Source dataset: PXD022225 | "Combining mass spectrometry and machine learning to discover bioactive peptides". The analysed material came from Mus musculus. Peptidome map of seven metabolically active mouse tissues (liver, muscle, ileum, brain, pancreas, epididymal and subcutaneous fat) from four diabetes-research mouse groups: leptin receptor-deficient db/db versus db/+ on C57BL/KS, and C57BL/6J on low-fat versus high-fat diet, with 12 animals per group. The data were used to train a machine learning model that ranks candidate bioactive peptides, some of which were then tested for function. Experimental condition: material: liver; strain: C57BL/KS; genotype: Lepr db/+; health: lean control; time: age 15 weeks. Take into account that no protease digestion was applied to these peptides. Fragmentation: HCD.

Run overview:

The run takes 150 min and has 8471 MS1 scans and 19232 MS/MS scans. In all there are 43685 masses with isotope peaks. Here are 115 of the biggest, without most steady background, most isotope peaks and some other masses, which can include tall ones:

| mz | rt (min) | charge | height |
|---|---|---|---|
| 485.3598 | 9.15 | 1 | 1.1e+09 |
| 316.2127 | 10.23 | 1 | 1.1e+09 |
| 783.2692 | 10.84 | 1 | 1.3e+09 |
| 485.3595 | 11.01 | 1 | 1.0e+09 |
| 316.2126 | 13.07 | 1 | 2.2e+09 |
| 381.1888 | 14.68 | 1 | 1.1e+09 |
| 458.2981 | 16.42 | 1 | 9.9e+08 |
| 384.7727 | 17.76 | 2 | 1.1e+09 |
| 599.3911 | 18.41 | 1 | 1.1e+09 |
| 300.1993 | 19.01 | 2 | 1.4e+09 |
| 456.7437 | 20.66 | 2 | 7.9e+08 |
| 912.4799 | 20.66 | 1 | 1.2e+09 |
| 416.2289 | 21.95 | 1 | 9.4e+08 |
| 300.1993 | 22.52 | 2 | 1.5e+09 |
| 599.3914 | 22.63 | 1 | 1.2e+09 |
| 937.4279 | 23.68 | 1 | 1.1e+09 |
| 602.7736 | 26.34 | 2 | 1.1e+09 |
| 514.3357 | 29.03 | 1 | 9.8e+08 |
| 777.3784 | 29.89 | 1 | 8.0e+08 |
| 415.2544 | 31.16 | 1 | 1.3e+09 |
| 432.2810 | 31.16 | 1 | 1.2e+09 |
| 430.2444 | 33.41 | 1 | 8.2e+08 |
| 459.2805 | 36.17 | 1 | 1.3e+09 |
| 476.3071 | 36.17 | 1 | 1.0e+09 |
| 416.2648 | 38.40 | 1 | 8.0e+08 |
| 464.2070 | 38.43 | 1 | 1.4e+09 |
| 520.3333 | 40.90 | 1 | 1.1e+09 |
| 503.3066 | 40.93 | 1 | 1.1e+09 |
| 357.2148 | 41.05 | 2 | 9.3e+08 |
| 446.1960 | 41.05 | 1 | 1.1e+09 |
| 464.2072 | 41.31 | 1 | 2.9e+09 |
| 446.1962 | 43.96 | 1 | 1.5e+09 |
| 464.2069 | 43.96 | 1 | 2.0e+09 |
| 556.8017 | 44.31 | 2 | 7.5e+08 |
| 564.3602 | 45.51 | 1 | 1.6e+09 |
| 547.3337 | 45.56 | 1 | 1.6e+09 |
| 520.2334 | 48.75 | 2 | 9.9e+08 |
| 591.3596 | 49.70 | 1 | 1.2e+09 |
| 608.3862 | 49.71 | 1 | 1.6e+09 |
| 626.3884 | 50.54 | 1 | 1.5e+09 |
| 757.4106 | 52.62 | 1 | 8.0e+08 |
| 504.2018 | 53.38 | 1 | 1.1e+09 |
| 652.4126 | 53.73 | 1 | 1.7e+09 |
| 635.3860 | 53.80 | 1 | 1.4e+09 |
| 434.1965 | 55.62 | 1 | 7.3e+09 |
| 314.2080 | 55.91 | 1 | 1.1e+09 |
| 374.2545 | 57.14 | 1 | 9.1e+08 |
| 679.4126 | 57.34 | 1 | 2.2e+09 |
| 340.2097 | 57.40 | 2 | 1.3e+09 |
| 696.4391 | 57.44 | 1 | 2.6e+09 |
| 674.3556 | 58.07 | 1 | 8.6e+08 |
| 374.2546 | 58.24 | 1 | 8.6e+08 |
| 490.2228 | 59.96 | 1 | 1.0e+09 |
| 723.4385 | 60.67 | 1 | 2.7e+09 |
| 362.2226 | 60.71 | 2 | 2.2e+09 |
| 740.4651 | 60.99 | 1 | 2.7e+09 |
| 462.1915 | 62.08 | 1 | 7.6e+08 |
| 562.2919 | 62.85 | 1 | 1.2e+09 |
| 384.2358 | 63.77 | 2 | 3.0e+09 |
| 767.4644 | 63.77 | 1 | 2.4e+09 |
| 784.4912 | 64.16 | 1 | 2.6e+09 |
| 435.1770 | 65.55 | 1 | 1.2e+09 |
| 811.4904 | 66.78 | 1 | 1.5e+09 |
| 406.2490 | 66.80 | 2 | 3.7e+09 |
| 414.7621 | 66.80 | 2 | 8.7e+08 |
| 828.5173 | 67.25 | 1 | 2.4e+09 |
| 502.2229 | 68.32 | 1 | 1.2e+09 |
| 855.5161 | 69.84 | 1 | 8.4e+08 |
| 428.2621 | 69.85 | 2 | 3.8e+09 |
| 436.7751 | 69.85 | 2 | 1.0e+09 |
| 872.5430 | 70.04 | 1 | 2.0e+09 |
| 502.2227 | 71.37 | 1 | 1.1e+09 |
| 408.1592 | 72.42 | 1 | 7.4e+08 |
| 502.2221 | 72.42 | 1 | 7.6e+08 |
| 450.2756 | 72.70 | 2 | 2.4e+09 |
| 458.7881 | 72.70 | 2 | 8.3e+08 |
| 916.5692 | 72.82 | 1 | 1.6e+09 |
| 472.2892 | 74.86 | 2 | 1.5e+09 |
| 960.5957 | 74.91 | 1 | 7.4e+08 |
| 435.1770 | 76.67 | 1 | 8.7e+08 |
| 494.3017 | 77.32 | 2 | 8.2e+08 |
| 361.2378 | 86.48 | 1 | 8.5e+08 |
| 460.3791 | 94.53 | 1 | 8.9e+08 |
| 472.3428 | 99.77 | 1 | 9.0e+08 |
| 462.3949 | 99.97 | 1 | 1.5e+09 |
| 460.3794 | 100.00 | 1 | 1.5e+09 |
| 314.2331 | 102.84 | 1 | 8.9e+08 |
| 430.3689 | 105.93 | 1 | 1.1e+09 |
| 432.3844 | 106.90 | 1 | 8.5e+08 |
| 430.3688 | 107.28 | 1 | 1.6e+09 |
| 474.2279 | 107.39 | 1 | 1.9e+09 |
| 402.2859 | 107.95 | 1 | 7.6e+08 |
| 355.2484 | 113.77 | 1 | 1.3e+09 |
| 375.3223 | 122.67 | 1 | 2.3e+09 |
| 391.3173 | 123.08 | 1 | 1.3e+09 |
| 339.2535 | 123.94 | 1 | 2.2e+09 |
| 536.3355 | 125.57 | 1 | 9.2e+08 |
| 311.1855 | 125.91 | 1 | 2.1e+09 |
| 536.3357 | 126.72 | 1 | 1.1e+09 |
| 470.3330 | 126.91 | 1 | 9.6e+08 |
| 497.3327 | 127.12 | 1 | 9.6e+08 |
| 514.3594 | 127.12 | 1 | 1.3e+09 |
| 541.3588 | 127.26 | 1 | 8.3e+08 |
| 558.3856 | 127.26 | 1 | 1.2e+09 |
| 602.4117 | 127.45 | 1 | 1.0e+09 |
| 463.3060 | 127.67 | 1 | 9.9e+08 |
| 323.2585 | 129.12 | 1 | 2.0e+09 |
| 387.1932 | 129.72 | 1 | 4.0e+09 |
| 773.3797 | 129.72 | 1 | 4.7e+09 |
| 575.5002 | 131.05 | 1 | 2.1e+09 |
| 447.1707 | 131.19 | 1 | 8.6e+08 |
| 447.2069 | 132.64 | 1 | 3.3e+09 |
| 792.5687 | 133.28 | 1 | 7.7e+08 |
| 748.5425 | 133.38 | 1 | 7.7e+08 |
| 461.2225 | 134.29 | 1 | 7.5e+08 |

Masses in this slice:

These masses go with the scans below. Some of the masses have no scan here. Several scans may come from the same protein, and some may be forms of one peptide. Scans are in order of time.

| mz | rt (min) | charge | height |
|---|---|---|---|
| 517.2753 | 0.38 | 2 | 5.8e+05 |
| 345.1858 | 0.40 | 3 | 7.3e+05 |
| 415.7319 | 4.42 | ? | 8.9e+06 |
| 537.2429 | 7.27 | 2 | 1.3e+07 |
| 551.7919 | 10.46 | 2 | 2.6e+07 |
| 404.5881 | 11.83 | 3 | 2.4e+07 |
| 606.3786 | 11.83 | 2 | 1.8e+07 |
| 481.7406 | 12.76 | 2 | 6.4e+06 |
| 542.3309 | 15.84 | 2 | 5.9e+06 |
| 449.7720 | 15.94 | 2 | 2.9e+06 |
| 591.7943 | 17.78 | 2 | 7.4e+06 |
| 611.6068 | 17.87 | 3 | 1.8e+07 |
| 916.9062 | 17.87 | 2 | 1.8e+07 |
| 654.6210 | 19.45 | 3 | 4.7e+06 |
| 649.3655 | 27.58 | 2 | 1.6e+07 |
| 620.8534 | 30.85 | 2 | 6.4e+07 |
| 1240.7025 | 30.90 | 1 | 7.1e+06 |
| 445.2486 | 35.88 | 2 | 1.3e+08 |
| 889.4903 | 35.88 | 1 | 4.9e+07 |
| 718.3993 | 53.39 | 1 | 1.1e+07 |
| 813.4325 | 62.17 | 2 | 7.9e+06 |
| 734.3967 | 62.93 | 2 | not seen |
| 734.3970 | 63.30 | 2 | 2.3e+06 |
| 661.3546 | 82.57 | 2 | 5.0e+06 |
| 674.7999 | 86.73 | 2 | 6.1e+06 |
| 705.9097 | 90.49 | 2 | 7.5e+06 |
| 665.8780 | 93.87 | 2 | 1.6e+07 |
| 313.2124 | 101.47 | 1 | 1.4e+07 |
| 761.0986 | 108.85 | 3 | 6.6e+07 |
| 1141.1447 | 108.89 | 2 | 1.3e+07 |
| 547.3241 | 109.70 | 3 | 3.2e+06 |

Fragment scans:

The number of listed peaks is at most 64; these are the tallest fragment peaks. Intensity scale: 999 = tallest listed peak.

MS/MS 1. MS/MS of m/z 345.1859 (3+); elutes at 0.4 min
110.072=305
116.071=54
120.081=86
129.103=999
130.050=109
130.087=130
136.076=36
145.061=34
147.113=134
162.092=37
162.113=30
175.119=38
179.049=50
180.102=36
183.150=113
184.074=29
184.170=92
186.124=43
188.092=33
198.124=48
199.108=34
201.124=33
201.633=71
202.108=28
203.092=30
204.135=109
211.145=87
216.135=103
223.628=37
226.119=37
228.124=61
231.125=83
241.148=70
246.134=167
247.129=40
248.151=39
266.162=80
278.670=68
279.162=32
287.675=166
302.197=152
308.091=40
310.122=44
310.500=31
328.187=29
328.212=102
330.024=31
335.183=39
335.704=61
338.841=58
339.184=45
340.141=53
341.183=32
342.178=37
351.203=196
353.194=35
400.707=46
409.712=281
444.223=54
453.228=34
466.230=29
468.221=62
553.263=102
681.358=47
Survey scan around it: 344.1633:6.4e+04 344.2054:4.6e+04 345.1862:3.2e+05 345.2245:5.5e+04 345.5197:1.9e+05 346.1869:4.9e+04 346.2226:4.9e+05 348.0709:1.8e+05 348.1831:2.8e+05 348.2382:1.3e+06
Peak annotations: 147.11 [y1 +K], 204.14 [y2 +G], 351.20 [y3 +F], 466.23 [y4 +D], 553.26 [y5 +S], 681.36 [y6 +K], 341.18 [y6 2+], 409.71 [y7 2+ +H], 216.14 [b2 +SK], 353.19 [b3 +H], 241.15 [b4 2+ +K], 342.18 [b6 2+ +SD], 444.22 [b8 2+ +FG], 129.10 [y1-H2O], 130.09 [y1-NH3], 186.12 [y2-H2O], 400.71 [y7-H2O 2+], 198.12 [b2-H2O], 199.11 [b2-NH3], 335.18 [b3-H2O], 339.18 [precursor-H2O 3+], 468.22 [int. HKSD], 110.07 [imm(H)], 120.08 [imm(F)]
Likeliest peptide: SKHKSDFGK (prob. 99%)
Protein: Calreticulin (Calr, P14211)

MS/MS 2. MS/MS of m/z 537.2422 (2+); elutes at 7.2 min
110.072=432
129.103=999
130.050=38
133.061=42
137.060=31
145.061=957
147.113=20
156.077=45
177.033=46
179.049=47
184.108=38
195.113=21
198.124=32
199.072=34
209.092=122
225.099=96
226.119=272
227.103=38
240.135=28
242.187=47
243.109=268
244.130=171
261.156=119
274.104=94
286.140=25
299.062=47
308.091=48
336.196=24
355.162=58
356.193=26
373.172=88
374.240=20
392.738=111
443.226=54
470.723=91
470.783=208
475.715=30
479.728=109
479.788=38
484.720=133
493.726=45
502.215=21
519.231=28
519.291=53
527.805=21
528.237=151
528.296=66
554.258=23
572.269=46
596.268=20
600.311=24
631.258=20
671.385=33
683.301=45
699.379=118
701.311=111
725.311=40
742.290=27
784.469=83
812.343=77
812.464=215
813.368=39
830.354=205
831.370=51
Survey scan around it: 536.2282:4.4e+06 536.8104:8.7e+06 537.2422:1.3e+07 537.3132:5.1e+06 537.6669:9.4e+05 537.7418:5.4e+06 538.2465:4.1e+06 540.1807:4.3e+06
Peak annotations: 243.11 [y2 +HS], 356.19 [y3 +L], 443.23 [y4 +S], 572.27 [y5 +E], 701.31 [y6 +E], 830.35 [y7 +E], 479.73 [y8 2+ +K], 244.13 [b2 +DK], 373.17 [b3 +E], 502.22 [b4 +E], 631.26 [b5 +E], 831.37 [b7 +SL], 484.72 [b8 2+ +H], 225.10 [y2-H2O], 554.26 [y5-H2O], 683.30 [y6-H2O], 812.34 [y7-H2O], 470.72 [y8-H2O 2+], 226.12 [b2-H2O], 227.10 [b2-NH3], 355.16 [b3-H2O], 813.37 [b7-H2O], 475.72 [b8-H2O 2+], 528.24 [precursor-H2O 2+], 110.07 [imm(H)]
Likeliest peptide: DKEEESLHS (prob. 99%)
Protein: Heat shock protein 75 kDa, mitochondrial (Trap1, Q9CQN1)

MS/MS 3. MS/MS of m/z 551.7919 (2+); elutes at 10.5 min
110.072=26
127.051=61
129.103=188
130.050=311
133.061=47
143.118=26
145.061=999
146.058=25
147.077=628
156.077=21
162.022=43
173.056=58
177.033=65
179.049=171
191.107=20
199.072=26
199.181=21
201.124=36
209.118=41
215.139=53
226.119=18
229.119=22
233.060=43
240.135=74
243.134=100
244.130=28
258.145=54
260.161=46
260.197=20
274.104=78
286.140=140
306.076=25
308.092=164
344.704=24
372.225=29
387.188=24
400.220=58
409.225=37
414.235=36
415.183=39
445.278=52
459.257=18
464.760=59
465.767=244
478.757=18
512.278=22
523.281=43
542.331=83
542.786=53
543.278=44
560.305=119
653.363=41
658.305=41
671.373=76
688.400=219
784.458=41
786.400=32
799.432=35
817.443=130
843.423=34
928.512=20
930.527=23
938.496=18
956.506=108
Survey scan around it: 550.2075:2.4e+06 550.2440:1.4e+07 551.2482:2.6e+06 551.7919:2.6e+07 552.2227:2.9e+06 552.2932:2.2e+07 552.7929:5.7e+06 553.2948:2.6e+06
Peak annotations: 147.08 [y1 +Q], 260.16 [y2 +L], 445.28 [y4 +KG], 560.31 [y5 +D], 688.40 [y6 +K], 344.70 [y6 2+], 817.44 [y7 +E], 409.23 [y7 2+], 930.53 [y8 +L], 465.77 [y8 2+], 523.28 [y9 2+ +D], 173.06 [b2 +GD], 286.14 [b3 +L], 415.18 [b4 +E], 543.28 [b5 +K], 658.31 [b6 +D], 786.40 [b7 +K], 843.42 [b8 +G], 956.51 [b9 +L], 478.76 [b9 2+], 130.05 [y1-NH3], 243.13 [y2-NH3], 671.37 [y6-NH3], 799.43 [y7-H2O], 400.22 [y7-H2O 2+], 938.50 [b9-H2O], 145.06 [a2], 258.15 [a3], 387.19 [a4], 928.51 [a9], 542.79 [precursor-H2O 2+], 201.12 [int. DL-CO], 229.12 [int. DL], 244.13 [int. KD], 372.23 [int. KDK], 414.24 [int. DKGL]
Likeliest peptide: GDLEKDKGLQ (prob. 99%)
Protein: Calreticulin (Calr, P14211)

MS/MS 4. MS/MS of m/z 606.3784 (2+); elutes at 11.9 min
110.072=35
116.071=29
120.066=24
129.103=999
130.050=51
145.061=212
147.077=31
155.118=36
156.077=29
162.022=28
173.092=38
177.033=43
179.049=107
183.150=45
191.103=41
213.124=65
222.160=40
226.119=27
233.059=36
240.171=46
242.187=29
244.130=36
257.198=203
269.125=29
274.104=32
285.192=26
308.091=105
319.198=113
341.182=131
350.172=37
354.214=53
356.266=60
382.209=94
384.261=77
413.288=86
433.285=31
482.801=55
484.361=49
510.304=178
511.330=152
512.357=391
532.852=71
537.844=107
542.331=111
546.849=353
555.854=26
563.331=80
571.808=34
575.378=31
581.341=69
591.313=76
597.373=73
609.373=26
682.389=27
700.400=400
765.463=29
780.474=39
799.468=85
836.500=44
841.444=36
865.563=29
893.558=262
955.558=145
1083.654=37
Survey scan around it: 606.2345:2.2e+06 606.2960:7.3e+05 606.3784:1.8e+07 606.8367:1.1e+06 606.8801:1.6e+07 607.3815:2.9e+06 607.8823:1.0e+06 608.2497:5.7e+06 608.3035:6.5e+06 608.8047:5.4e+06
Peak annotations: 120.07 [y1 +T], 191.10 [y2 +A], 319.20 [y3 +K], 700.40 [y8], 799.47 [y9 +V], 955.56 [y11 +GV], 1083.65 [y12 +K], 542.33 [y12 2+], 257.20 [b2 +KK], 413.29 [b4 +GV], 512.36 [b5 +V], 780.47 [b9], 893.56 [b10 +L], 511.33 [b11 2+ +K], 546.85 [b12 2+ +A], 173.09 [y2-H2O], 682.39 [y8-H2O], 240.17 [b2-NH3], 537.84 [b12-H2O 2+], 484.36 [a5], 865.56 [a10], 597.37 [precursor-H2O 2+], 242.19 [int. LK], 269.13 [int. PGGG], 285.19 [int. KGV], 382.21 [int. PGGGL], 384.26 [int. KGVV], 510.30 [int. PGGGLK]
Likeliest peptide: KKGVVPGGGLKAT (prob. 99%)
Protein: Eukaryotic translation initiation factor 3 subunit J-A (Eif3j1, Q3UGC7) (or a close relative)

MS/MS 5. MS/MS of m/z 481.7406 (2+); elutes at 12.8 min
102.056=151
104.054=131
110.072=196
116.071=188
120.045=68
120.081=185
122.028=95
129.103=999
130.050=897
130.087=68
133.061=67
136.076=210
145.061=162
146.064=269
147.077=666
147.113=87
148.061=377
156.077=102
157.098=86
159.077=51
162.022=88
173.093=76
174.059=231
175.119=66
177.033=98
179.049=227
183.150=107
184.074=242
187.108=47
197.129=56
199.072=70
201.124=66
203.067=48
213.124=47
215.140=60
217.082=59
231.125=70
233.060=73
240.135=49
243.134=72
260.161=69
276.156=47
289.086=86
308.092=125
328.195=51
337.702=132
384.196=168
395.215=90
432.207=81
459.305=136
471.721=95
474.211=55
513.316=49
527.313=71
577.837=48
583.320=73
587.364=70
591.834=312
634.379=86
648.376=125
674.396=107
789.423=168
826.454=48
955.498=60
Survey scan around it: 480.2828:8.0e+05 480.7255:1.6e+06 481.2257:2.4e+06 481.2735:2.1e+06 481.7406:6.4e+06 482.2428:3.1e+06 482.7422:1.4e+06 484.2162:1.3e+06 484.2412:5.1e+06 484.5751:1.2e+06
Peak annotations: 459.31 [y4], 587.36 [y5 +Q], 674.40 [y6 +S], 337.70 [y6 2+], 789.42 [y7 +D], 395.22 [y7 2+], 174.06 [b1 +(ac)-M], 289.09 [b2 +D], 146.06 [a1], 104.05 [imm(M)]
Likeliest peptide: (ac)-MDSQGRKV (prob. 98%)
Protein: Actin-related protein 2 (Actr2, P61161)

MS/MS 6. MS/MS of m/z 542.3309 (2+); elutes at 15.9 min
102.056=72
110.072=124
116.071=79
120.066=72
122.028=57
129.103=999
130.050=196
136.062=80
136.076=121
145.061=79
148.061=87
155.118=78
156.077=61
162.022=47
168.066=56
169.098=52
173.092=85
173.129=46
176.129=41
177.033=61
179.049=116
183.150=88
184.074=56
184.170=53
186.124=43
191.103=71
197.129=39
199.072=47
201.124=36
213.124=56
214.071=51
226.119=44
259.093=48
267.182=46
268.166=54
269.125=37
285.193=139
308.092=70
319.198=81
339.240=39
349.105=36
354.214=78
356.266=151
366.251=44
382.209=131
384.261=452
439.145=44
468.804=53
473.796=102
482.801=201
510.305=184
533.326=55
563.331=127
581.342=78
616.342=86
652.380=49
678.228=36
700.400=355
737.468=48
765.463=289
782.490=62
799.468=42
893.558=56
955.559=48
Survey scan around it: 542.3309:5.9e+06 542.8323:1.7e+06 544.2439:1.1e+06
Compared with scan 4, this peptide measures about 128.10 Da lighter. Recurring here: that scan's y1, y2, y3, y8, y9 and y11. Shifted by that mass, divided by the ion's charge: that scan's b4 to 285.19 (b3 here), b5 to 384.26 (b4 here), b9 to 652.38 (b8 here), b10 to 765.46 (b9 here), b12 2+ to 482.80 (b11 2+ here).
Peak annotations: 120.07 [y1 +T], 191.10 [y2 +A], 319.20 [y3 +K], 700.40 [y8], 799.47 [y9 +V], 955.56 [y11 +GV], 186.12 [b2 +KG], 285.19 [b3 +V], 384.26 [b4 +V], 652.38 [b8], 765.46 [b9 +L], 893.56 [b10 +K], 482.80 [b11 2+ +A], 102.06 [y1-H2O], 173.09 [y2-H2O], 169.10 [b2-NH3], 267.18 [b3-H2O], 268.17 [b3-NH3], 366.25 [b4-H2O], 473.80 [b11-H2O 2+], 356.27 [a4], 737.47 [a9], 533.33 [precursor-H2O 2+], 269.13 [int. PGGG], 382.21 [int. PGGGL], 510.31 [int. PGGGLK]
Likeliest peptide: KGVVPGGGLKAT (prob. 99%)
Protein: Eukaryotic translation initiation factor 3 subunit J-A (Eif3j1, Q3UGC7) (or a close relative)

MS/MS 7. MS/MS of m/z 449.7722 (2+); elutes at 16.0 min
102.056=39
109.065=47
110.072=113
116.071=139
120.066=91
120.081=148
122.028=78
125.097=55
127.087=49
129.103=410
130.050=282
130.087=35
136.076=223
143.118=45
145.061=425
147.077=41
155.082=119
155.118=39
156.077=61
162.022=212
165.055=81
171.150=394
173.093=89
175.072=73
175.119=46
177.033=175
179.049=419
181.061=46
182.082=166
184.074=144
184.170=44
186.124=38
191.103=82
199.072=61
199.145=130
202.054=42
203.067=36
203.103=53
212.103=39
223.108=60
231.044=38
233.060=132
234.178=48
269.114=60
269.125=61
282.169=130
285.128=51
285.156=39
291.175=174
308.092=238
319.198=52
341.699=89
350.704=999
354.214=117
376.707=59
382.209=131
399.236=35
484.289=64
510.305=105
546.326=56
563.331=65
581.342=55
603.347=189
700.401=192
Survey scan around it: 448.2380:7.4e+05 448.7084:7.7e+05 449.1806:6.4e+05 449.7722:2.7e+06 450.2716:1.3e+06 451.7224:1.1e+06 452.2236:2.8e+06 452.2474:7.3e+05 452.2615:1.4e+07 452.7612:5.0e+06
Against scan 6, this peptide measures about 185.12 Da lighter. The peaks in common include that scan's y1, y2, y3 and y8. Shifted by that mass: scan 6's b4 to 199.15 (b2 here).
Peak annotations: 120.07 [y1 +T], 191.10 [y2 +A], 319.20 [y3 +K], 546.33 [y6 +GGL], 603.35 [y7 +G], 700.40 [y8 +P], 350.70 [y8 2+], 199.15 [b2 +VV], 102.06 [y1-H2O], 173.09 [y2-H2O], 341.70 [y8-H2O 2+], 171.15 [a2], 212.10 [int. PGG], 269.13 [int. PGGG], 285.16 [int. GGGL], 382.21 [int. PGGGL], 510.31 [int. PGGGLK]
Likeliest peptide: VVPGGGLKAT (prob. 95%)
Protein: Eukaryotic translation initiation factor 3 subunit J-A (Eif3j1, Q3UGC7) (or a close relative)

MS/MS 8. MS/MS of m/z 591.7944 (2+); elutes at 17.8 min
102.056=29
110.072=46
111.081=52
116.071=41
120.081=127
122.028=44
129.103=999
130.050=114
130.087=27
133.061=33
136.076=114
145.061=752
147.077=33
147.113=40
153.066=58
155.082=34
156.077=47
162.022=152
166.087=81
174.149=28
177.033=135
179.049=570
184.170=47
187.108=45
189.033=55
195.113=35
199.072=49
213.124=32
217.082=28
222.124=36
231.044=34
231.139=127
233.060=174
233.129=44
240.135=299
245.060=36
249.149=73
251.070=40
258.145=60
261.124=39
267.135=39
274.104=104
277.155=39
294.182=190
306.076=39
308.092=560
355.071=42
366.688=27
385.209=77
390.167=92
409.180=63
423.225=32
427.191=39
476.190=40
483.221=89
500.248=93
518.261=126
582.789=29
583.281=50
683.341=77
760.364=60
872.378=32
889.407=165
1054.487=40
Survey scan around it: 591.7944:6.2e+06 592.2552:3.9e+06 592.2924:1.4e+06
Peak annotations: 166.09 [y1 +F], 294.18 [y2 +K], 423.23 [y3 +E], 683.34 [y5 +PY], 1054.49 [y8 +EQN], 258.15 [b2 +KE], 500.25 [b4 +QN], 760.36 [b6 +PY], 889.41 [b7 +E], 277.16 [y2-NH3], 240.14 [b2-H2O], 483.22 [b4-NH3], 872.38 [b7-NH3], 582.79 [precursor-H2O 2+], 583.28 [precursor-NH3 2+], 390.17 [int. PYE], 518.26 [int. PYEK], 102.06 [imm(E)], 120.08 [imm(F)], 136.08 [imm(Y)]
Likeliest peptide: KEQNPYEKF (prob. 99%)
Protein: Pituitary tumor-transforming gene 1 protein-interacting protein (Pttg1ip, Q8R143)

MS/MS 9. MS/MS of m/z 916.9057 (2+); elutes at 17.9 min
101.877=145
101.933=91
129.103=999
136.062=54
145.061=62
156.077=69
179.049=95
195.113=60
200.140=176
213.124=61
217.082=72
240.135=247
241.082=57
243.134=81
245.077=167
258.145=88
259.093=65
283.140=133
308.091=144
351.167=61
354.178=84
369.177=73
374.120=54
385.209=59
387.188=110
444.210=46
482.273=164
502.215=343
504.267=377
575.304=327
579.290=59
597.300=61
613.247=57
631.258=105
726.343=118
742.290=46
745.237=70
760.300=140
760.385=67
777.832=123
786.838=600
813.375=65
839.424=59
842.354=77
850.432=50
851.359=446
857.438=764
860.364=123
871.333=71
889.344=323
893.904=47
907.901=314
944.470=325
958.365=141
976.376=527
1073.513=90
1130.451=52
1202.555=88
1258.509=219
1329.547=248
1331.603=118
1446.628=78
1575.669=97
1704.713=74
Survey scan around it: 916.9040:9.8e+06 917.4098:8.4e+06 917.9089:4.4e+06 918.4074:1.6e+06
Peak annotations: 504.27 [y4], 575.30 [y5 +A], 760.39 [y7 +GQ], 857.44 [y8 +P], 944.47 [y9 +S], 1073.51 [y10 +E], 1202.56 [y11 +E], 1331.60 [y12 +E], 1446.63 [y13 +D], 1575.67 [y14 +E], 1704.71 [y15 +E], 258.15 [b2 +KE], 387.19 [b3 +E], 502.22 [b4 +D], 631.26 [b5 +E], 760.30 [b6 +E], 889.34 [b7 +E], 976.38 [b8 +S], 1130.45 [b10 +PG], 1258.51 [b11 +Q], 1329.55 [b12 +A], 786.84 [b14 2+ +KD], 851.36 [b15 2+ +E], 243.13 [y2-H2O], 839.42 [y8-H2O], 240.14 [b2-H2O], 369.18 [b3-H2O], 613.25 [b5-H2O], 742.29 [b6-H2O], 871.33 [b7-H2O], 958.37 [b8-H2O], 777.83 [b14-H2O 2+], 842.35 [b15-H2O 2+], 907.90 [precursor-H2O 2+], 200.14 [int. AK], 217.08 [int. ES], 241.08 [int. EE-H2O], 245.08 [int. ED], 259.09 [int. EE], 283.14 [int. PGQ], 354.18 [int. PGQA], 374.12 [int. EED], 444.21 [int. AKDE], 482.27 [int. PGQAK], 597.30 [int. PGQAKD]
Likeliest peptide: KEEDEEESPGQAKDEL (prob. 99%)
Protein: Calreticulin (Calr, P14211)

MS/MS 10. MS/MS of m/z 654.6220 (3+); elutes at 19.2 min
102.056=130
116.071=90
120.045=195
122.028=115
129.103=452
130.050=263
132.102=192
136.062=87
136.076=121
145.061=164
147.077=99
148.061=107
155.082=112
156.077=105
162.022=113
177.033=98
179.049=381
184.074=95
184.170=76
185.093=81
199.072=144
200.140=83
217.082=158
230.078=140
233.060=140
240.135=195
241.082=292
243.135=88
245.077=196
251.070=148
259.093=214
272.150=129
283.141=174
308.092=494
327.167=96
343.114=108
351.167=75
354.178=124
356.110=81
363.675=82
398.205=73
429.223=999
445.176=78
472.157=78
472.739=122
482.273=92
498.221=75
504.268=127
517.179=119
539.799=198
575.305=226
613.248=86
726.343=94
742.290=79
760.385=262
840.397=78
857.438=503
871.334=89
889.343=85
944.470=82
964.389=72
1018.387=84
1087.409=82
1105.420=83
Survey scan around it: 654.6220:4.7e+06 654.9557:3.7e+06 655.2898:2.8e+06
Compared with scan 9, this peptide measures about 129.05 Da heavier. The peaks in common include scan 9's y4, y5, y7, y8 and y9. Shifted by that mass: that scan's b6 to 889.34 (b7 here), b7 to 1018.39 (b8 here), b8 to 1105.42 (b9 here).
Peak annotations: 132.10 [y1 +L], 504.27 [y4 +KDE], 575.31 [y5 +A], 760.39 [y7 +GQ], 857.44 [y8 +P], 429.22 [y8 2+], 944.47 [y9 +S], 472.74 [y9 2+], 889.34 [b7], 445.18 [b7 2+], 1018.39 [b8 +E], 1105.42 [b9 +S], 243.14 [y2-H2O], 240.14 [b2-H2O], 185.09 [b3-H2O 2+], 498.22 [b4-H2O], 613.25 [b5-H2O], 742.29 [b6-H2O], 871.33 [b7-H2O], 1087.41 [b9-H2O], 102.06 [a1], 283.14 [int. PGQ], 354.18 [int. PGQA], 482.27 [int. PGQAK]
Likeliest peptide: EKEEDEEESPGQAKDEL (prob. 90%)
Protein: Calreticulin (Calr, P14211)

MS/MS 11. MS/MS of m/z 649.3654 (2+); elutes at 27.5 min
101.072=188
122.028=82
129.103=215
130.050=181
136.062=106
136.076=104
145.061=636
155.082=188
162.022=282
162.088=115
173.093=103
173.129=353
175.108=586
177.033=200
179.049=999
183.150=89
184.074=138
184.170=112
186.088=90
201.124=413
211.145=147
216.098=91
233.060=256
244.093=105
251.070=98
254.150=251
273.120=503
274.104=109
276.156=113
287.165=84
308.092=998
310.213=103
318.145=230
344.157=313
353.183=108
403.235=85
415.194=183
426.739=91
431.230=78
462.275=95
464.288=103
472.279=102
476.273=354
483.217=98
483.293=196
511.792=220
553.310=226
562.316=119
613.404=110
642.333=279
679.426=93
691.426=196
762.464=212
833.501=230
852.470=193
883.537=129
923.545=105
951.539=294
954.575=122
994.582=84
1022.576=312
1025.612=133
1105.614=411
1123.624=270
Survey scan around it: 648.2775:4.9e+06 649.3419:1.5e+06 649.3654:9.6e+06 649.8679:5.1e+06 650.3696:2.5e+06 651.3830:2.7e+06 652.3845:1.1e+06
Peak annotations: 175.11 [y2 +VG], 276.16 [y3 +T], 883.54 [y9], 954.58 [y10 +A], 1025.61 [y11 +A], 145.06 [b2 +SG], 273.12 [b3 +Q], 344.16 [b4 +A], 415.19 [b5 +A], 642.33 [b7 +AR], 852.47 [b9 +PL], 426.74 [b9 2+], 951.54 [b10 +V], 476.27 [b10 2+], 1022.58 [b11 +A], 511.79 [b11 2+], 1123.62 [b12 +T], 562.32 [b12 2+], 1105.61 [b12-H2O], 553.31 [b12-H2O 2+], 923.55 [a10], 994.58 [a11], 310.21 [int. PLV], 101.07 [imm(Q)]
Likeliest peptide: SGQAAARPLVATVG (prob. 99%)
Protein: Cytochrome b-c1 complex subunit Rieske, mitochondrial (Uqcrfs1, Q9CR68)

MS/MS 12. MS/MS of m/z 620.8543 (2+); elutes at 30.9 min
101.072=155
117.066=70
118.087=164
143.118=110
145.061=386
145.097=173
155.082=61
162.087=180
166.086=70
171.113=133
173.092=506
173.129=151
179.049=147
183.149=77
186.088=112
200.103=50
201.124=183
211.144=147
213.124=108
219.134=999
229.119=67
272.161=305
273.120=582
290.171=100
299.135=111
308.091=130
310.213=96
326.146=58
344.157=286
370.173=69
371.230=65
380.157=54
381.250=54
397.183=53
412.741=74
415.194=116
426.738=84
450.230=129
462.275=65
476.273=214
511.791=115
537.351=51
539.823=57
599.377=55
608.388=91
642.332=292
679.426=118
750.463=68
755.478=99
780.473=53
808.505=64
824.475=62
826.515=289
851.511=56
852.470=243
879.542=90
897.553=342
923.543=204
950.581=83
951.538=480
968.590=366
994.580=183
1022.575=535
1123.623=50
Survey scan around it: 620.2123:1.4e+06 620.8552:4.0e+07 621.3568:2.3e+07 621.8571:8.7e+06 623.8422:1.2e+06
Against scan 11, the neutral mass is about 57.02 Da lighter. Recurring here: that scan's b7, b9, b9 2+, b10, b10 2+, b11, b11 2+ and b12. Shifted by that mass: scan 11's y2 to 118.09 (y1 here), y3 to 219.13 (y2 here), y9 to 826.52 (y8 here), y10 to 897.55 (y9 here), y11 to 968.59 (y10 here).
Peak annotations: 118.09 [y1 +V], 219.13 [y2 +T], 290.17 [y3 +A], 599.38 [y6 +PLV], 755.48 [y7 +R], 826.52 [y8 +A], 897.55 [y9 +A], 968.59 [y10 +A], 145.06 [b2 +SG], 273.12 [b3 +Q], 344.16 [b4 +A], 415.19 [b5 +A], 642.33 [b7 +AR], 852.47 [b9 +PL], 426.74 [b9 2+], 951.54 [b10 +V], 476.27 [b10 2+], 1022.58 [b11 +A], 511.79 [b11 2+], 1123.62 [b12 +T], 201.12 [y2-H2O], 272.16 [y3-H2O], 371.23 [y4-H2O], 808.51 [y8-H2O], 879.54 [y9-H2O], 950.58 [y10-H2O], 539.82 [y11-H2O 2+], 326.15 [b4-H2O], 397.18 [b5-H2O], 117.07 [a2], 824.48 [a9], 923.54 [a10], 994.58 [a11], 143.12 [int. VA-CO], 145.10 [int. AT-CO], 155.08 [int. AT-H2O], 171.11 [int. VA], 173.09 [int. AT], 183.15 [int. PL-CO], 186.09 [int. GQ], 200.10 [int. QA], 211.14 [int. PL], 310.21 [int. PLV], 381.25 [int. PLVA], 101.07 [imm(Q)]
Likeliest peptide: SGQAAARPLVATV (prob. 99%)
Protein: Cytochrome b-c1 complex subunit Rieske, mitochondrial (Uqcrfs1, Q9CR68)

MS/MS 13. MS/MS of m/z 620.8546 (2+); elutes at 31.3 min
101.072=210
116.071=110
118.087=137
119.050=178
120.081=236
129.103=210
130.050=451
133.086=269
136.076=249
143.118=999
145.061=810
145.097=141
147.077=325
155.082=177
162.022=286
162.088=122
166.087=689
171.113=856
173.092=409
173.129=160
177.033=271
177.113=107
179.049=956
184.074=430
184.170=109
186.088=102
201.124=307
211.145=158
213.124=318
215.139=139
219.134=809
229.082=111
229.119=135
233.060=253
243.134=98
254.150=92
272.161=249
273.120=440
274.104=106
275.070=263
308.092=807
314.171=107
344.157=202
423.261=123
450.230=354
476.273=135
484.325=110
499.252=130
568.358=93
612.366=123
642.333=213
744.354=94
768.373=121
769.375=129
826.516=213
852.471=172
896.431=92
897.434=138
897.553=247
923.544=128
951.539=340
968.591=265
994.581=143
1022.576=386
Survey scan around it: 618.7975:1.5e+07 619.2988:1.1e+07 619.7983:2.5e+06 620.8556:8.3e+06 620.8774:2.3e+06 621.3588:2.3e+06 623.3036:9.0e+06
Same precursor as scan 12 and at about the same time. The peaks in common include that scan's b10, b10 2+, b11, y1, y2, y8, y9 and y10.
Peak annotations: 118.09 [y1 +V], 219.13 [y2 +T], 826.52 [y8], 897.55 [y9 +A], 968.59 [y10 +A], 145.06 [b2 +SG], 273.12 [b3 +Q], 344.16 [b4 +A], 642.33 [b7 +AAR], 852.47 [b9 +PL], 951.54 [b10 +V], 476.27 [b10 2+], 1022.58 [b11 +A], 201.12 [y2-H2O], 272.16 [y3-H2O], 923.54 [a10], 994.58 [a11], 101.07 [imm(Q)]
Likeliest peptide: SGQAAARPLVATV (prob. 99%)
Protein: Cytochrome b-c1 complex subunit Rieske, mitochondrial (Uqcrfs1, Q9CR68)

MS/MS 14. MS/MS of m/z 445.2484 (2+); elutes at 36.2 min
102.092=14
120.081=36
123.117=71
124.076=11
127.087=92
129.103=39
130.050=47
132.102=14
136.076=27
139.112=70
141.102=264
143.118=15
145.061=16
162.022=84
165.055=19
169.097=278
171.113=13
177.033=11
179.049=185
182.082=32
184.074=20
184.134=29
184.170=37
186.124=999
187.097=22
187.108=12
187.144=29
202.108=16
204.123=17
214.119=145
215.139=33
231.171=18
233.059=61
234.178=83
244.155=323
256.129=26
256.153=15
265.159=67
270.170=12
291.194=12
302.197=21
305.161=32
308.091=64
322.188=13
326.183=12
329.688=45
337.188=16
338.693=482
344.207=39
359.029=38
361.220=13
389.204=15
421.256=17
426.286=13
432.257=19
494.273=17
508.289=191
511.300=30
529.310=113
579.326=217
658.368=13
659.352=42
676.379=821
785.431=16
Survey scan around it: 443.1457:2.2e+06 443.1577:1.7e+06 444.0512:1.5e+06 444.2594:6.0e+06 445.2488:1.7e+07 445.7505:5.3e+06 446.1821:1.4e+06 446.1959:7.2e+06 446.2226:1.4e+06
Peak annotations: 322.19 [y2 +RF], 421.26 [y3 +V], 508.29 [y4 +S], 579.33 [y5 +A], 676.38 [y6 +P], 338.69 [y6 2+], 214.12 [b2 +NV], 305.16 [y2-NH3], 658.37 [y6-H2O], 659.35 [y6-NH3], 329.69 [y6-H2O 2+], 186.12 [a2], 141.10 [int. PA-CO], 169.10 [int. PA], 187.11 [int. SV], 256.13 [int. PAS], 511.30 [int. PASVR], 120.08 [imm(F)]
Likeliest peptide: NVPASVRF (prob. 99%)
Protein: Cytochrome b-c1 complex subunit Rieske, mitochondrial (Uqcrfs1, Q9CR68)

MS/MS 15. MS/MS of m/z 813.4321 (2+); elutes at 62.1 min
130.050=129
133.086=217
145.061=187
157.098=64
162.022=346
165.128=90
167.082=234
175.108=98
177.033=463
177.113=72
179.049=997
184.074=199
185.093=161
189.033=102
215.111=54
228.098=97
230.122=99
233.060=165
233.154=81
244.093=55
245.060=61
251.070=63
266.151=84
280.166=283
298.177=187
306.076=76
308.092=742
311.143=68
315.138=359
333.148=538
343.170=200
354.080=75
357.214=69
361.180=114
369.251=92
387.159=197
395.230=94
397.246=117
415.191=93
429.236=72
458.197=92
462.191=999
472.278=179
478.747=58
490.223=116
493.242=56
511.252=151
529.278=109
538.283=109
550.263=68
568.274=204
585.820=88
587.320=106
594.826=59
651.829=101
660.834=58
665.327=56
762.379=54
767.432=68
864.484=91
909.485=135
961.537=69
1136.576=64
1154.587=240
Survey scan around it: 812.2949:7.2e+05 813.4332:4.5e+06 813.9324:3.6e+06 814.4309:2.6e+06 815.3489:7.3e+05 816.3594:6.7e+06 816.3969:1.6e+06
Peak annotations: 175.11 [y2 +VG], 472.28 [y5 +PSL], 767.43 [y8 +PPT], 864.48 [y9 +P], 961.54 [y10 +P], 511.25 [b6], 568.27 [b7 +G], 665.33 [b8 +P], 762.38 [b9 +P], 1154.59 [b13], 157.10 [y2-H2O], 357.21 [y4-H2O], 228.10 [b3-H2O], 493.24 [b6-H2O], 550.26 [b7-H2O], 1136.58 [b13-H2O]
Likeliest peptide: ASSPPAGPPPPPTPSLVG (prob. 90%)
Protein: Mitochondrial import receptor subunit TOM40 homolog (Tomm40, Q9QYA2)

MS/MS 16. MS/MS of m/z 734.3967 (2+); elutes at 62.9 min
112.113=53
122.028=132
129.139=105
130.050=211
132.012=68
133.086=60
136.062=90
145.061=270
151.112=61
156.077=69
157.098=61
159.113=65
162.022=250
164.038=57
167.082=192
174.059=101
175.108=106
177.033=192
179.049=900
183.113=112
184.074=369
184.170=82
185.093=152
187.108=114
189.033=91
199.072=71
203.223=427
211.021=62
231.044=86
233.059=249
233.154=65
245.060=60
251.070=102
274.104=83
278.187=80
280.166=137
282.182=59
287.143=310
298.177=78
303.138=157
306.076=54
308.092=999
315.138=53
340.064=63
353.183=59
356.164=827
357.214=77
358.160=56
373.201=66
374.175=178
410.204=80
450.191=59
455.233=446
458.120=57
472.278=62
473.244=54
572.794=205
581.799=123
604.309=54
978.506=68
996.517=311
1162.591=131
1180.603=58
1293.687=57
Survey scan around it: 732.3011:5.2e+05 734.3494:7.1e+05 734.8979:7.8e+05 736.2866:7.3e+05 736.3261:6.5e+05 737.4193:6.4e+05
Against scan 15, this peptide measures about 158.07 Da lighter. The peaks in common include that scan's y2 and y5. Shifted by that mass: that scan's b6 to 353.18 (b4 here), b7 to 410.20 (b5 here), b9 to 604.31 (b7 here), b13 to 996.52 (b11 here).
Peak annotations: 175.11 [y2 +VG], 472.28 [y5 +PSL], 185.09 [b2 +SP], 353.18 [b4 +PA], 410.20 [b5 +G], 604.31 [b7 +PP], 996.52 [b11], 1180.60 [b13 +PS], 1293.69 [b14 +L], 357.21 [y4-H2O], 167.08 [b2-H2O], 978.51 [b11-H2O], 1162.59 [b13-H2O], 157.10 [a2]
Likeliest peptide: SPPAGPPPPPTPSLVG (prob. 90%)
Protein: Mitochondrial import receptor subunit TOM40 homolog (Tomm40, Q9QYA2)

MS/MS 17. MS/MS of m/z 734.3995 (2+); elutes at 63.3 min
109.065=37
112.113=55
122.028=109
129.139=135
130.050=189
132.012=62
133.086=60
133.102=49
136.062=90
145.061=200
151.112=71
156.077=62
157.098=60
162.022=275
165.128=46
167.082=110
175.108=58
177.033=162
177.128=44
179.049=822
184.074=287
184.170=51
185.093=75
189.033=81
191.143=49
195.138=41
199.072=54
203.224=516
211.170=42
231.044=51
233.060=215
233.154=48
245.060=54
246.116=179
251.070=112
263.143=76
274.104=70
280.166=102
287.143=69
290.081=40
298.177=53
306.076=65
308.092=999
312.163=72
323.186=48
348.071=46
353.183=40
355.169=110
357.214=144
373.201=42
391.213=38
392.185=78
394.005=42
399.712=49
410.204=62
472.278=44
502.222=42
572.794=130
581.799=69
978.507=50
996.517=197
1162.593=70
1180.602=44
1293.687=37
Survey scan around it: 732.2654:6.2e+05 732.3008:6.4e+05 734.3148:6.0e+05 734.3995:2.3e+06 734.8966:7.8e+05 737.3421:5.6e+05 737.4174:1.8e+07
Same precursor as scan 16 and at about the same time. Recurring here: that scan's b2, b4, b5, b11, b13, b14, y2 and y5.
Peak annotations: 175.11 [y2 +VG], 472.28 [y5 +PSL], 185.09 [b2 +SP], 353.18 [b4 +PA], 410.20 [b5 +G], 996.52 [b11], 1180.60 [b13 +PS], 1293.69 [b14 +L], 357.21 [y4-H2O], 167.08 [b2-H2O], 978.51 [b11-H2O], 1162.59 [b13-H2O], 157.10 [a2]
Likeliest peptide: SPPAGPPPPPTPSLVG (prob. 90%)
Protein: Mitochondrial import receptor subunit TOM40 homolog (Tomm40, Q9QYA2)

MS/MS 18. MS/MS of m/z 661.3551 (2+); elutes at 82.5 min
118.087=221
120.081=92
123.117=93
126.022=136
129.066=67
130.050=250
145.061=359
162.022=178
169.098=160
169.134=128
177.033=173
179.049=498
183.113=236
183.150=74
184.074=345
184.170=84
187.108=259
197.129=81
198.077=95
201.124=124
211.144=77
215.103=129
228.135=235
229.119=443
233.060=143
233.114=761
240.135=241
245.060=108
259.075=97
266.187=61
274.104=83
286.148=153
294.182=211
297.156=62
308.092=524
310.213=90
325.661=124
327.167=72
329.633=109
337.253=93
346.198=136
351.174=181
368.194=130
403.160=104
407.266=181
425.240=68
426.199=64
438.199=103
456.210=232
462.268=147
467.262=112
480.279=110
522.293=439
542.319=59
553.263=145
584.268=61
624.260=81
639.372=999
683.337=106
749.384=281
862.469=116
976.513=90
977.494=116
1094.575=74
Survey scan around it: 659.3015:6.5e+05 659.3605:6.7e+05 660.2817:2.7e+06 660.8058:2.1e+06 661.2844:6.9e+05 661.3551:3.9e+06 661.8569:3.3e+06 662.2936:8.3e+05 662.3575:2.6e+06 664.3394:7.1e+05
Peak annotations: 118.09 [y1 +V], 233.11 [y2 +D], 346.20 [y3 +L], 542.32 [y5 +PV], 639.37 [y6 +P], 1094.58 [y11], 129.07 [b2 +GA], 228.14 [b3 +V], 467.26 [b6 +PAA], 683.34 [b8 +SE], 976.51 [b11 +PPV], 215.10 [y2-H2O], 240.14 [int. PAA], 294.18 [int. PPV], 310.21 [int. PVL], 327.17 [int. PAAS], 407.27 [int. PPVL], 425.24 [int. PVLD], 456.21 [int. PAASE], 522.29 [int. PPVLD], 553.26 [int. PAASEP]
Likeliest peptide: GAVPAASEPPVLDV (prob. 99%)
Protein: Cytochrome b-c1 complex subunit Rieske, mitochondrial (Uqcrfs1, Q9CR68)

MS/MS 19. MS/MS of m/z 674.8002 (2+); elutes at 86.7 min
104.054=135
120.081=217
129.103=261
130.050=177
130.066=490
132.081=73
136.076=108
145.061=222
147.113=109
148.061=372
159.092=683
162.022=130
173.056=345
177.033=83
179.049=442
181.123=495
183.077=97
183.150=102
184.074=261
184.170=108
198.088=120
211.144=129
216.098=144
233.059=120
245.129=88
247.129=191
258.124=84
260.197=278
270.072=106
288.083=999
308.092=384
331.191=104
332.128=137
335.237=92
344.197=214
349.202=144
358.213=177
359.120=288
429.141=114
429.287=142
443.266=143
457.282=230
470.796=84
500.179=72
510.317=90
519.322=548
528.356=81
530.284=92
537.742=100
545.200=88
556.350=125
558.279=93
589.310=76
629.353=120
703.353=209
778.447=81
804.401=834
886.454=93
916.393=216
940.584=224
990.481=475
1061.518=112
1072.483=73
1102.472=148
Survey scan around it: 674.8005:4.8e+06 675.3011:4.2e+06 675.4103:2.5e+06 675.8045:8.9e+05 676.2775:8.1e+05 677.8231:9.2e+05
Peak annotations: 148.06 [y1 +E], 247.13 [y2 +V], 589.31 [y4 +RW], 703.35 [y5 +N], 804.40 [y6 +T], 990.48 [y7 +W], 1061.52 [y8 +A], 173.06 [b2 +DG], 288.08 [b3 +D], 359.12 [b4 +A], 545.20 [b5 +W], 916.39 [b8 +TNR], 1102.47 [b9 +W], 130.05 [y1-H2O], 270.07 [b3-H2O], 145.06 [a2], 198.09 [int. TN-H2O], 216.10 [int. TN], 258.12 [int. AW], 558.28 [int. WTNR], 159.09 [imm(W)]
Likeliest peptide: DGDAWTNRWVE (prob. 99%)
Protein: Calreticulin (Calr, P14211)

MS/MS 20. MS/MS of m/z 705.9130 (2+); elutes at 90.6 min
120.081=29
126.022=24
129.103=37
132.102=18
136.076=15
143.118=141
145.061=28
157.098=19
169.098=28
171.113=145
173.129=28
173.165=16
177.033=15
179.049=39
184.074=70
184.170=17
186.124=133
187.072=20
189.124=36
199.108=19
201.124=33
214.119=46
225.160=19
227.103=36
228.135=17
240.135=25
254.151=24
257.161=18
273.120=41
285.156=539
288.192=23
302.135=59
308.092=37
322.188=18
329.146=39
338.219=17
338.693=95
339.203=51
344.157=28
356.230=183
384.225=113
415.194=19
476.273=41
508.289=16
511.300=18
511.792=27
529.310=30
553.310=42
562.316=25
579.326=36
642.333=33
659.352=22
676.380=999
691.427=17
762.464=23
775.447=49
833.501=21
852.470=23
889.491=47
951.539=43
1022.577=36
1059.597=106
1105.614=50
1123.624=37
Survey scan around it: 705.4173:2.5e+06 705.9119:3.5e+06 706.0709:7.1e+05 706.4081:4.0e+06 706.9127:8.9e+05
Relative to scan 11, this peptide measures about 113.10 Da heavier. Shared peaks include that scan's b7, b9, b10, b10 2+, b11, b11 2+, b12 and b12 2+.
Peak annotations: 132.10 [y1 +L], 189.12 [y2 +G], 288.19 [y3 +V], 145.06 [b2 +SG], 273.12 [b3 +Q], 344.16 [b4 +A], 415.19 [b5 +A], 642.33 [b7 +AR], 852.47 [b9 +PL], 951.54 [b10 +V], 476.27 [b10 2+], 1022.58 [b11 +A], 511.79 [b11 2+], 1123.62 [b12 +T], 562.32 [b12 2+], 171.11 [y2-H2O], 1105.61 [b12-H2O], 553.31 [b12-H2O 2+]
Likeliest peptide: SGQAAARPLVATVGL (prob. 90%)
Protein: Cytochrome b-c1 complex subunit Rieske, mitochondrial (Uqcrfs1, Q9CR68)

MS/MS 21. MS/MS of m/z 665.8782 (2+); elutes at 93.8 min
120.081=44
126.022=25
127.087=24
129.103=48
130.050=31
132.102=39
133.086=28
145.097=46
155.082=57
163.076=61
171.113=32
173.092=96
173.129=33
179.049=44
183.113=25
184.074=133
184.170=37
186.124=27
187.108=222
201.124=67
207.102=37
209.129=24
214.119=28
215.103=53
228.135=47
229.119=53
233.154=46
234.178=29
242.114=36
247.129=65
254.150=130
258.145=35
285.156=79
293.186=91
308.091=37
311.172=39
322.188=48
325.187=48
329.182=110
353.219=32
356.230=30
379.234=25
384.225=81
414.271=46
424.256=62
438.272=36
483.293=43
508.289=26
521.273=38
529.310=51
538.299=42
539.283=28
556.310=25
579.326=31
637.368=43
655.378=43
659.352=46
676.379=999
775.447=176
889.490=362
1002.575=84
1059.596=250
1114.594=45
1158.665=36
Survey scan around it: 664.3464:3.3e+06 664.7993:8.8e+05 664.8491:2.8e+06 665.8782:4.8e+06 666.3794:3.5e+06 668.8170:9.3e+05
Against scan 14, the neutral mass is about 441.26 Da heavier. The peaks in common include scan 14's y2, y4, y5 and y6. Shifted by that mass: scan 14's b2 to 655.38 (b7 here).
Peak annotations: 322.19 [y2 +RF], 508.29 [y4 +SV], 579.33 [y5 +A], 676.38 [y6 +P], 775.45 [y7 +V], 889.49 [y8 +N], 1002.58 [y9 +L], 1059.60 [y10 +G], 1158.67 [y11 +V], 173.09 [b2 +AT], 329.18 [b4 +VG], 556.31 [b6 +LN], 655.38 [b7 +V], 659.35 [y6-NH3], 155.08 [b2-H2O], 254.15 [b3-H2O], 311.17 [b4-H2O], 424.26 [b5-H2O], 538.30 [b6-H2O], 539.28 [b6-NH3], 637.37 [b7-H2O], 145.10 [a2], 171.11 [int. GL], 173.13 [int. TV-CO], 183.11 [int. TV-H2O], 186.12 [int. NV-CO], 187.11 [int. SV], 201.12 [int. TV], 214.12 [int. NV], 228.14 [int. LN], 258.15 [int. TVG], 285.16 [int. GLN], 384.23 [int. VGLN], 120.08 [imm(F)]
Likeliest peptide: ATVGLNVPASVRF (prob. 99%)
Protein: Cytochrome b-c1 complex subunit Rieske, mitochondrial (Uqcrfs1, Q9CR68)

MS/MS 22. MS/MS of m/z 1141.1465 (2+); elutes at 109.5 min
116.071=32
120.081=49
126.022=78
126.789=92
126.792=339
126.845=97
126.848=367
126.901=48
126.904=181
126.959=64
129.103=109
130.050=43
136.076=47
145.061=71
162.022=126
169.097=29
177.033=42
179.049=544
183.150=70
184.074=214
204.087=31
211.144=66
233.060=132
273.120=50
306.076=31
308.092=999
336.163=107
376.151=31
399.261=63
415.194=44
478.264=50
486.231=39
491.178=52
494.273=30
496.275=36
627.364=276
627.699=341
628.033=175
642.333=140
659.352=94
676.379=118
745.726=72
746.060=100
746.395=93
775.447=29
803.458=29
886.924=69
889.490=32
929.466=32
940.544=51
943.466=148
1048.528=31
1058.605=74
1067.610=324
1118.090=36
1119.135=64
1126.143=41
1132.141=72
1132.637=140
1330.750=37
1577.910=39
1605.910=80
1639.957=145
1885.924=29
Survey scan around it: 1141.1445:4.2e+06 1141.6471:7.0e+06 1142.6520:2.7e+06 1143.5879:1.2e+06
Relative to scan 20, the neutral mass is about 870.47 Da heavier. Shared peaks include that scan's b2, b3, b5 and b7.
Peak annotations: 676.38 [y6], 775.45 [y7 +V], 889.49 [y8 +N], 1330.75 [y13], 1639.96 [y16 +PLV], 145.06 [b2 +SG], 273.12 [b3 +Q], 415.19 [b5 +AA], 486.23 [b6 +A], 642.33 [b7 +R], 1605.91 [b17], 803.46 [b17 2+], 1058.61 [b22 2+], 659.35 [y6-NH3], 1577.91 [a17], 1132.14 [precursor-H2O 2+], 1132.64 [precursor-NH3 2+], 120.08 [imm(F)]
Likeliest peptide: SGQAAARPLVATVGLNVPASVRF (prob. 90%)
Protein: Cytochrome b-c1 complex subunit Rieske, mitochondrial (Uqcrfs1, Q9CR68)

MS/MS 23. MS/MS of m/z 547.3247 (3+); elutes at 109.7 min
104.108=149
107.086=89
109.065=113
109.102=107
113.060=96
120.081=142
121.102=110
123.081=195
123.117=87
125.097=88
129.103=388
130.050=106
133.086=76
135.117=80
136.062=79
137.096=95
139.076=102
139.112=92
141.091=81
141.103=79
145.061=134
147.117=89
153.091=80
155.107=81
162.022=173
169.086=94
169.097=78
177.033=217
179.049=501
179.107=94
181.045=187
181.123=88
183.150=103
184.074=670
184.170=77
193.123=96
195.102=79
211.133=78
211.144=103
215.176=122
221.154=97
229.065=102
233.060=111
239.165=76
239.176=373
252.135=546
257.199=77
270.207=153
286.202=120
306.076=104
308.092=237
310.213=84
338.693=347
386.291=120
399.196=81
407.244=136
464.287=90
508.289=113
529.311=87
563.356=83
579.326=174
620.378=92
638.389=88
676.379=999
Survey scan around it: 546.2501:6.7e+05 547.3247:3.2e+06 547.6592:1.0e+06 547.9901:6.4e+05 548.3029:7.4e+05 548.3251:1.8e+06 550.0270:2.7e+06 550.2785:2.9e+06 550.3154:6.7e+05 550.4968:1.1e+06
Compared with scan 21, the neutral mass is about 309.21 Da heavier. The peaks in common include that scan's y4, y5 and y6. Moved by the same mass: that scan's b4 to 638.39 (b7 here).
Peak annotations: 211.13 [y3 2+ +VRF], 508.29 [y4 +S], 579.33 [y5 +A], 676.38 [y6 +P], 338.69 [y6 2+], 211.14 [b2 +PL], 310.21 [b3 +V], 638.39 [b7], 464.29 [b5-H2O], 563.36 [b6-H2O], 620.38 [b7-H2O], 183.15 [a2], 120.08 [imm(F)]
Likeliest peptide: PLVATVGLNVPASVRF (prob. 90%)
Protein: Cytochrome b-c1 complex subunit Rieske, mitochondrial (Uqcrfs1, Q9CR68)

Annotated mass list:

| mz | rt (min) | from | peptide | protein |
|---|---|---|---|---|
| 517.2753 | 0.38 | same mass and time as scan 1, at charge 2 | SKHKSDFGK | Calr |
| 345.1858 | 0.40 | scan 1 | SKHKSDFGK | Calr |
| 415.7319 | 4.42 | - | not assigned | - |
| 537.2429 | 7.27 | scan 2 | DKEEESLHS | Trap1 |
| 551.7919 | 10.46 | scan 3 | GDLEKDKGLQ | Calr |
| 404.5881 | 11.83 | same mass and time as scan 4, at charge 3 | KKGVVPGGGLKAT | Eif3j1 (or a close relative) |
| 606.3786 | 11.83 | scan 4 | KKGVVPGGGLKAT | Eif3j1 (or a close relative) |
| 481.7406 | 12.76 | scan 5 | (ac)-MDSQGRKV | Actr2 |
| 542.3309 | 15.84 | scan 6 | KGVVPGGGLKAT | Eif3j1 (or a close relative) |
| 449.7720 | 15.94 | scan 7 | VVPGGGLKAT | Eif3j1 (or a close relative) |
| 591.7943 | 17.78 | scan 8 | KEQNPYEKF | Pttg1ip |
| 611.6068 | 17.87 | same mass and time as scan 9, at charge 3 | KEEDEEESPGQAKDEL | Calr |
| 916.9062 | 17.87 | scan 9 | KEEDEEESPGQAKDEL | Calr |
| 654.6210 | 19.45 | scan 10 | EKEEDEEESPGQAKDEL | Calr |
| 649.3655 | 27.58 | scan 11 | SGQAAARPLVATVG | Uqcrfs1 |
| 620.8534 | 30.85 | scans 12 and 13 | SGQAAARPLVATV | Uqcrfs1 |
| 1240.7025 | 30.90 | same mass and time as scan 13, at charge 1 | SGQAAARPLVATV | Uqcrfs1 |
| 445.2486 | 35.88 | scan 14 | NVPASVRF | Uqcrfs1 |
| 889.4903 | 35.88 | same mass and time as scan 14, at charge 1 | NVPASVRF | Uqcrfs1 |
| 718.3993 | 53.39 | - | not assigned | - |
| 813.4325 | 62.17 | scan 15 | ASSPPAGPPPPPTPSLVG | Tomm40 |
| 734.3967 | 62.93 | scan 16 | SPPAGPPPPPTPSLVG | Tomm40 |
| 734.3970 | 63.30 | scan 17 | SPPAGPPPPPTPSLVG | Tomm40 |
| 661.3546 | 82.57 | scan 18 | GAVPAASEPPVLDV | Uqcrfs1 |
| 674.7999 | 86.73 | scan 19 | DGDAWTNRWVE | Calr |
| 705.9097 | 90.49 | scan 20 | SGQAAARPLVATVGL | Uqcrfs1 |
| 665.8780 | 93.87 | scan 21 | ATVGLNVPASVRF | Uqcrfs1 |
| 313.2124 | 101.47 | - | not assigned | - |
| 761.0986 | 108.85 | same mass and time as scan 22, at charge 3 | SGQAAARPLVATVGLNVPASVRF | Uqcrfs1 |
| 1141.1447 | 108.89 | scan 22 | SGQAAARPLVATVGLNVPASVRF | Uqcrfs1 |
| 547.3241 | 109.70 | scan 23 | PLVATVGLNVPASVRF | Uqcrfs1 |

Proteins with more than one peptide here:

- Scans 1, 3, 9, 10 and 19: 5 peptides of Calreticulin (Calr, P14211). These scans cover residues 29-48, 58-67 and 400-416 of its 416 residues.
- Scans 4, 6 and 7: 3 peptides of Eukaryotic translation initiation factor 3 subunit J-A (Eif3j1, Q3UGC7). These scans cover residues 226-238 of its 261 residues. Each could also come from a close relative.
- Scans 11, 12, 13, 14, 18, 20, 21, 22 and 23: 8 peptides of Cytochrome b-c1 complex subunit Rieske, mitochondrial (Uqcrfs1, Q9CR68). These scans cover residues 32-45 and 56-78 of its 274 residues.
- Scans 15, 16 and 17: 2 peptides of Mitochondrial import receptor subunit TOM40 homolog (Tomm40, Q9QYA2). These scans cover residues 7-24 of its 361 residues.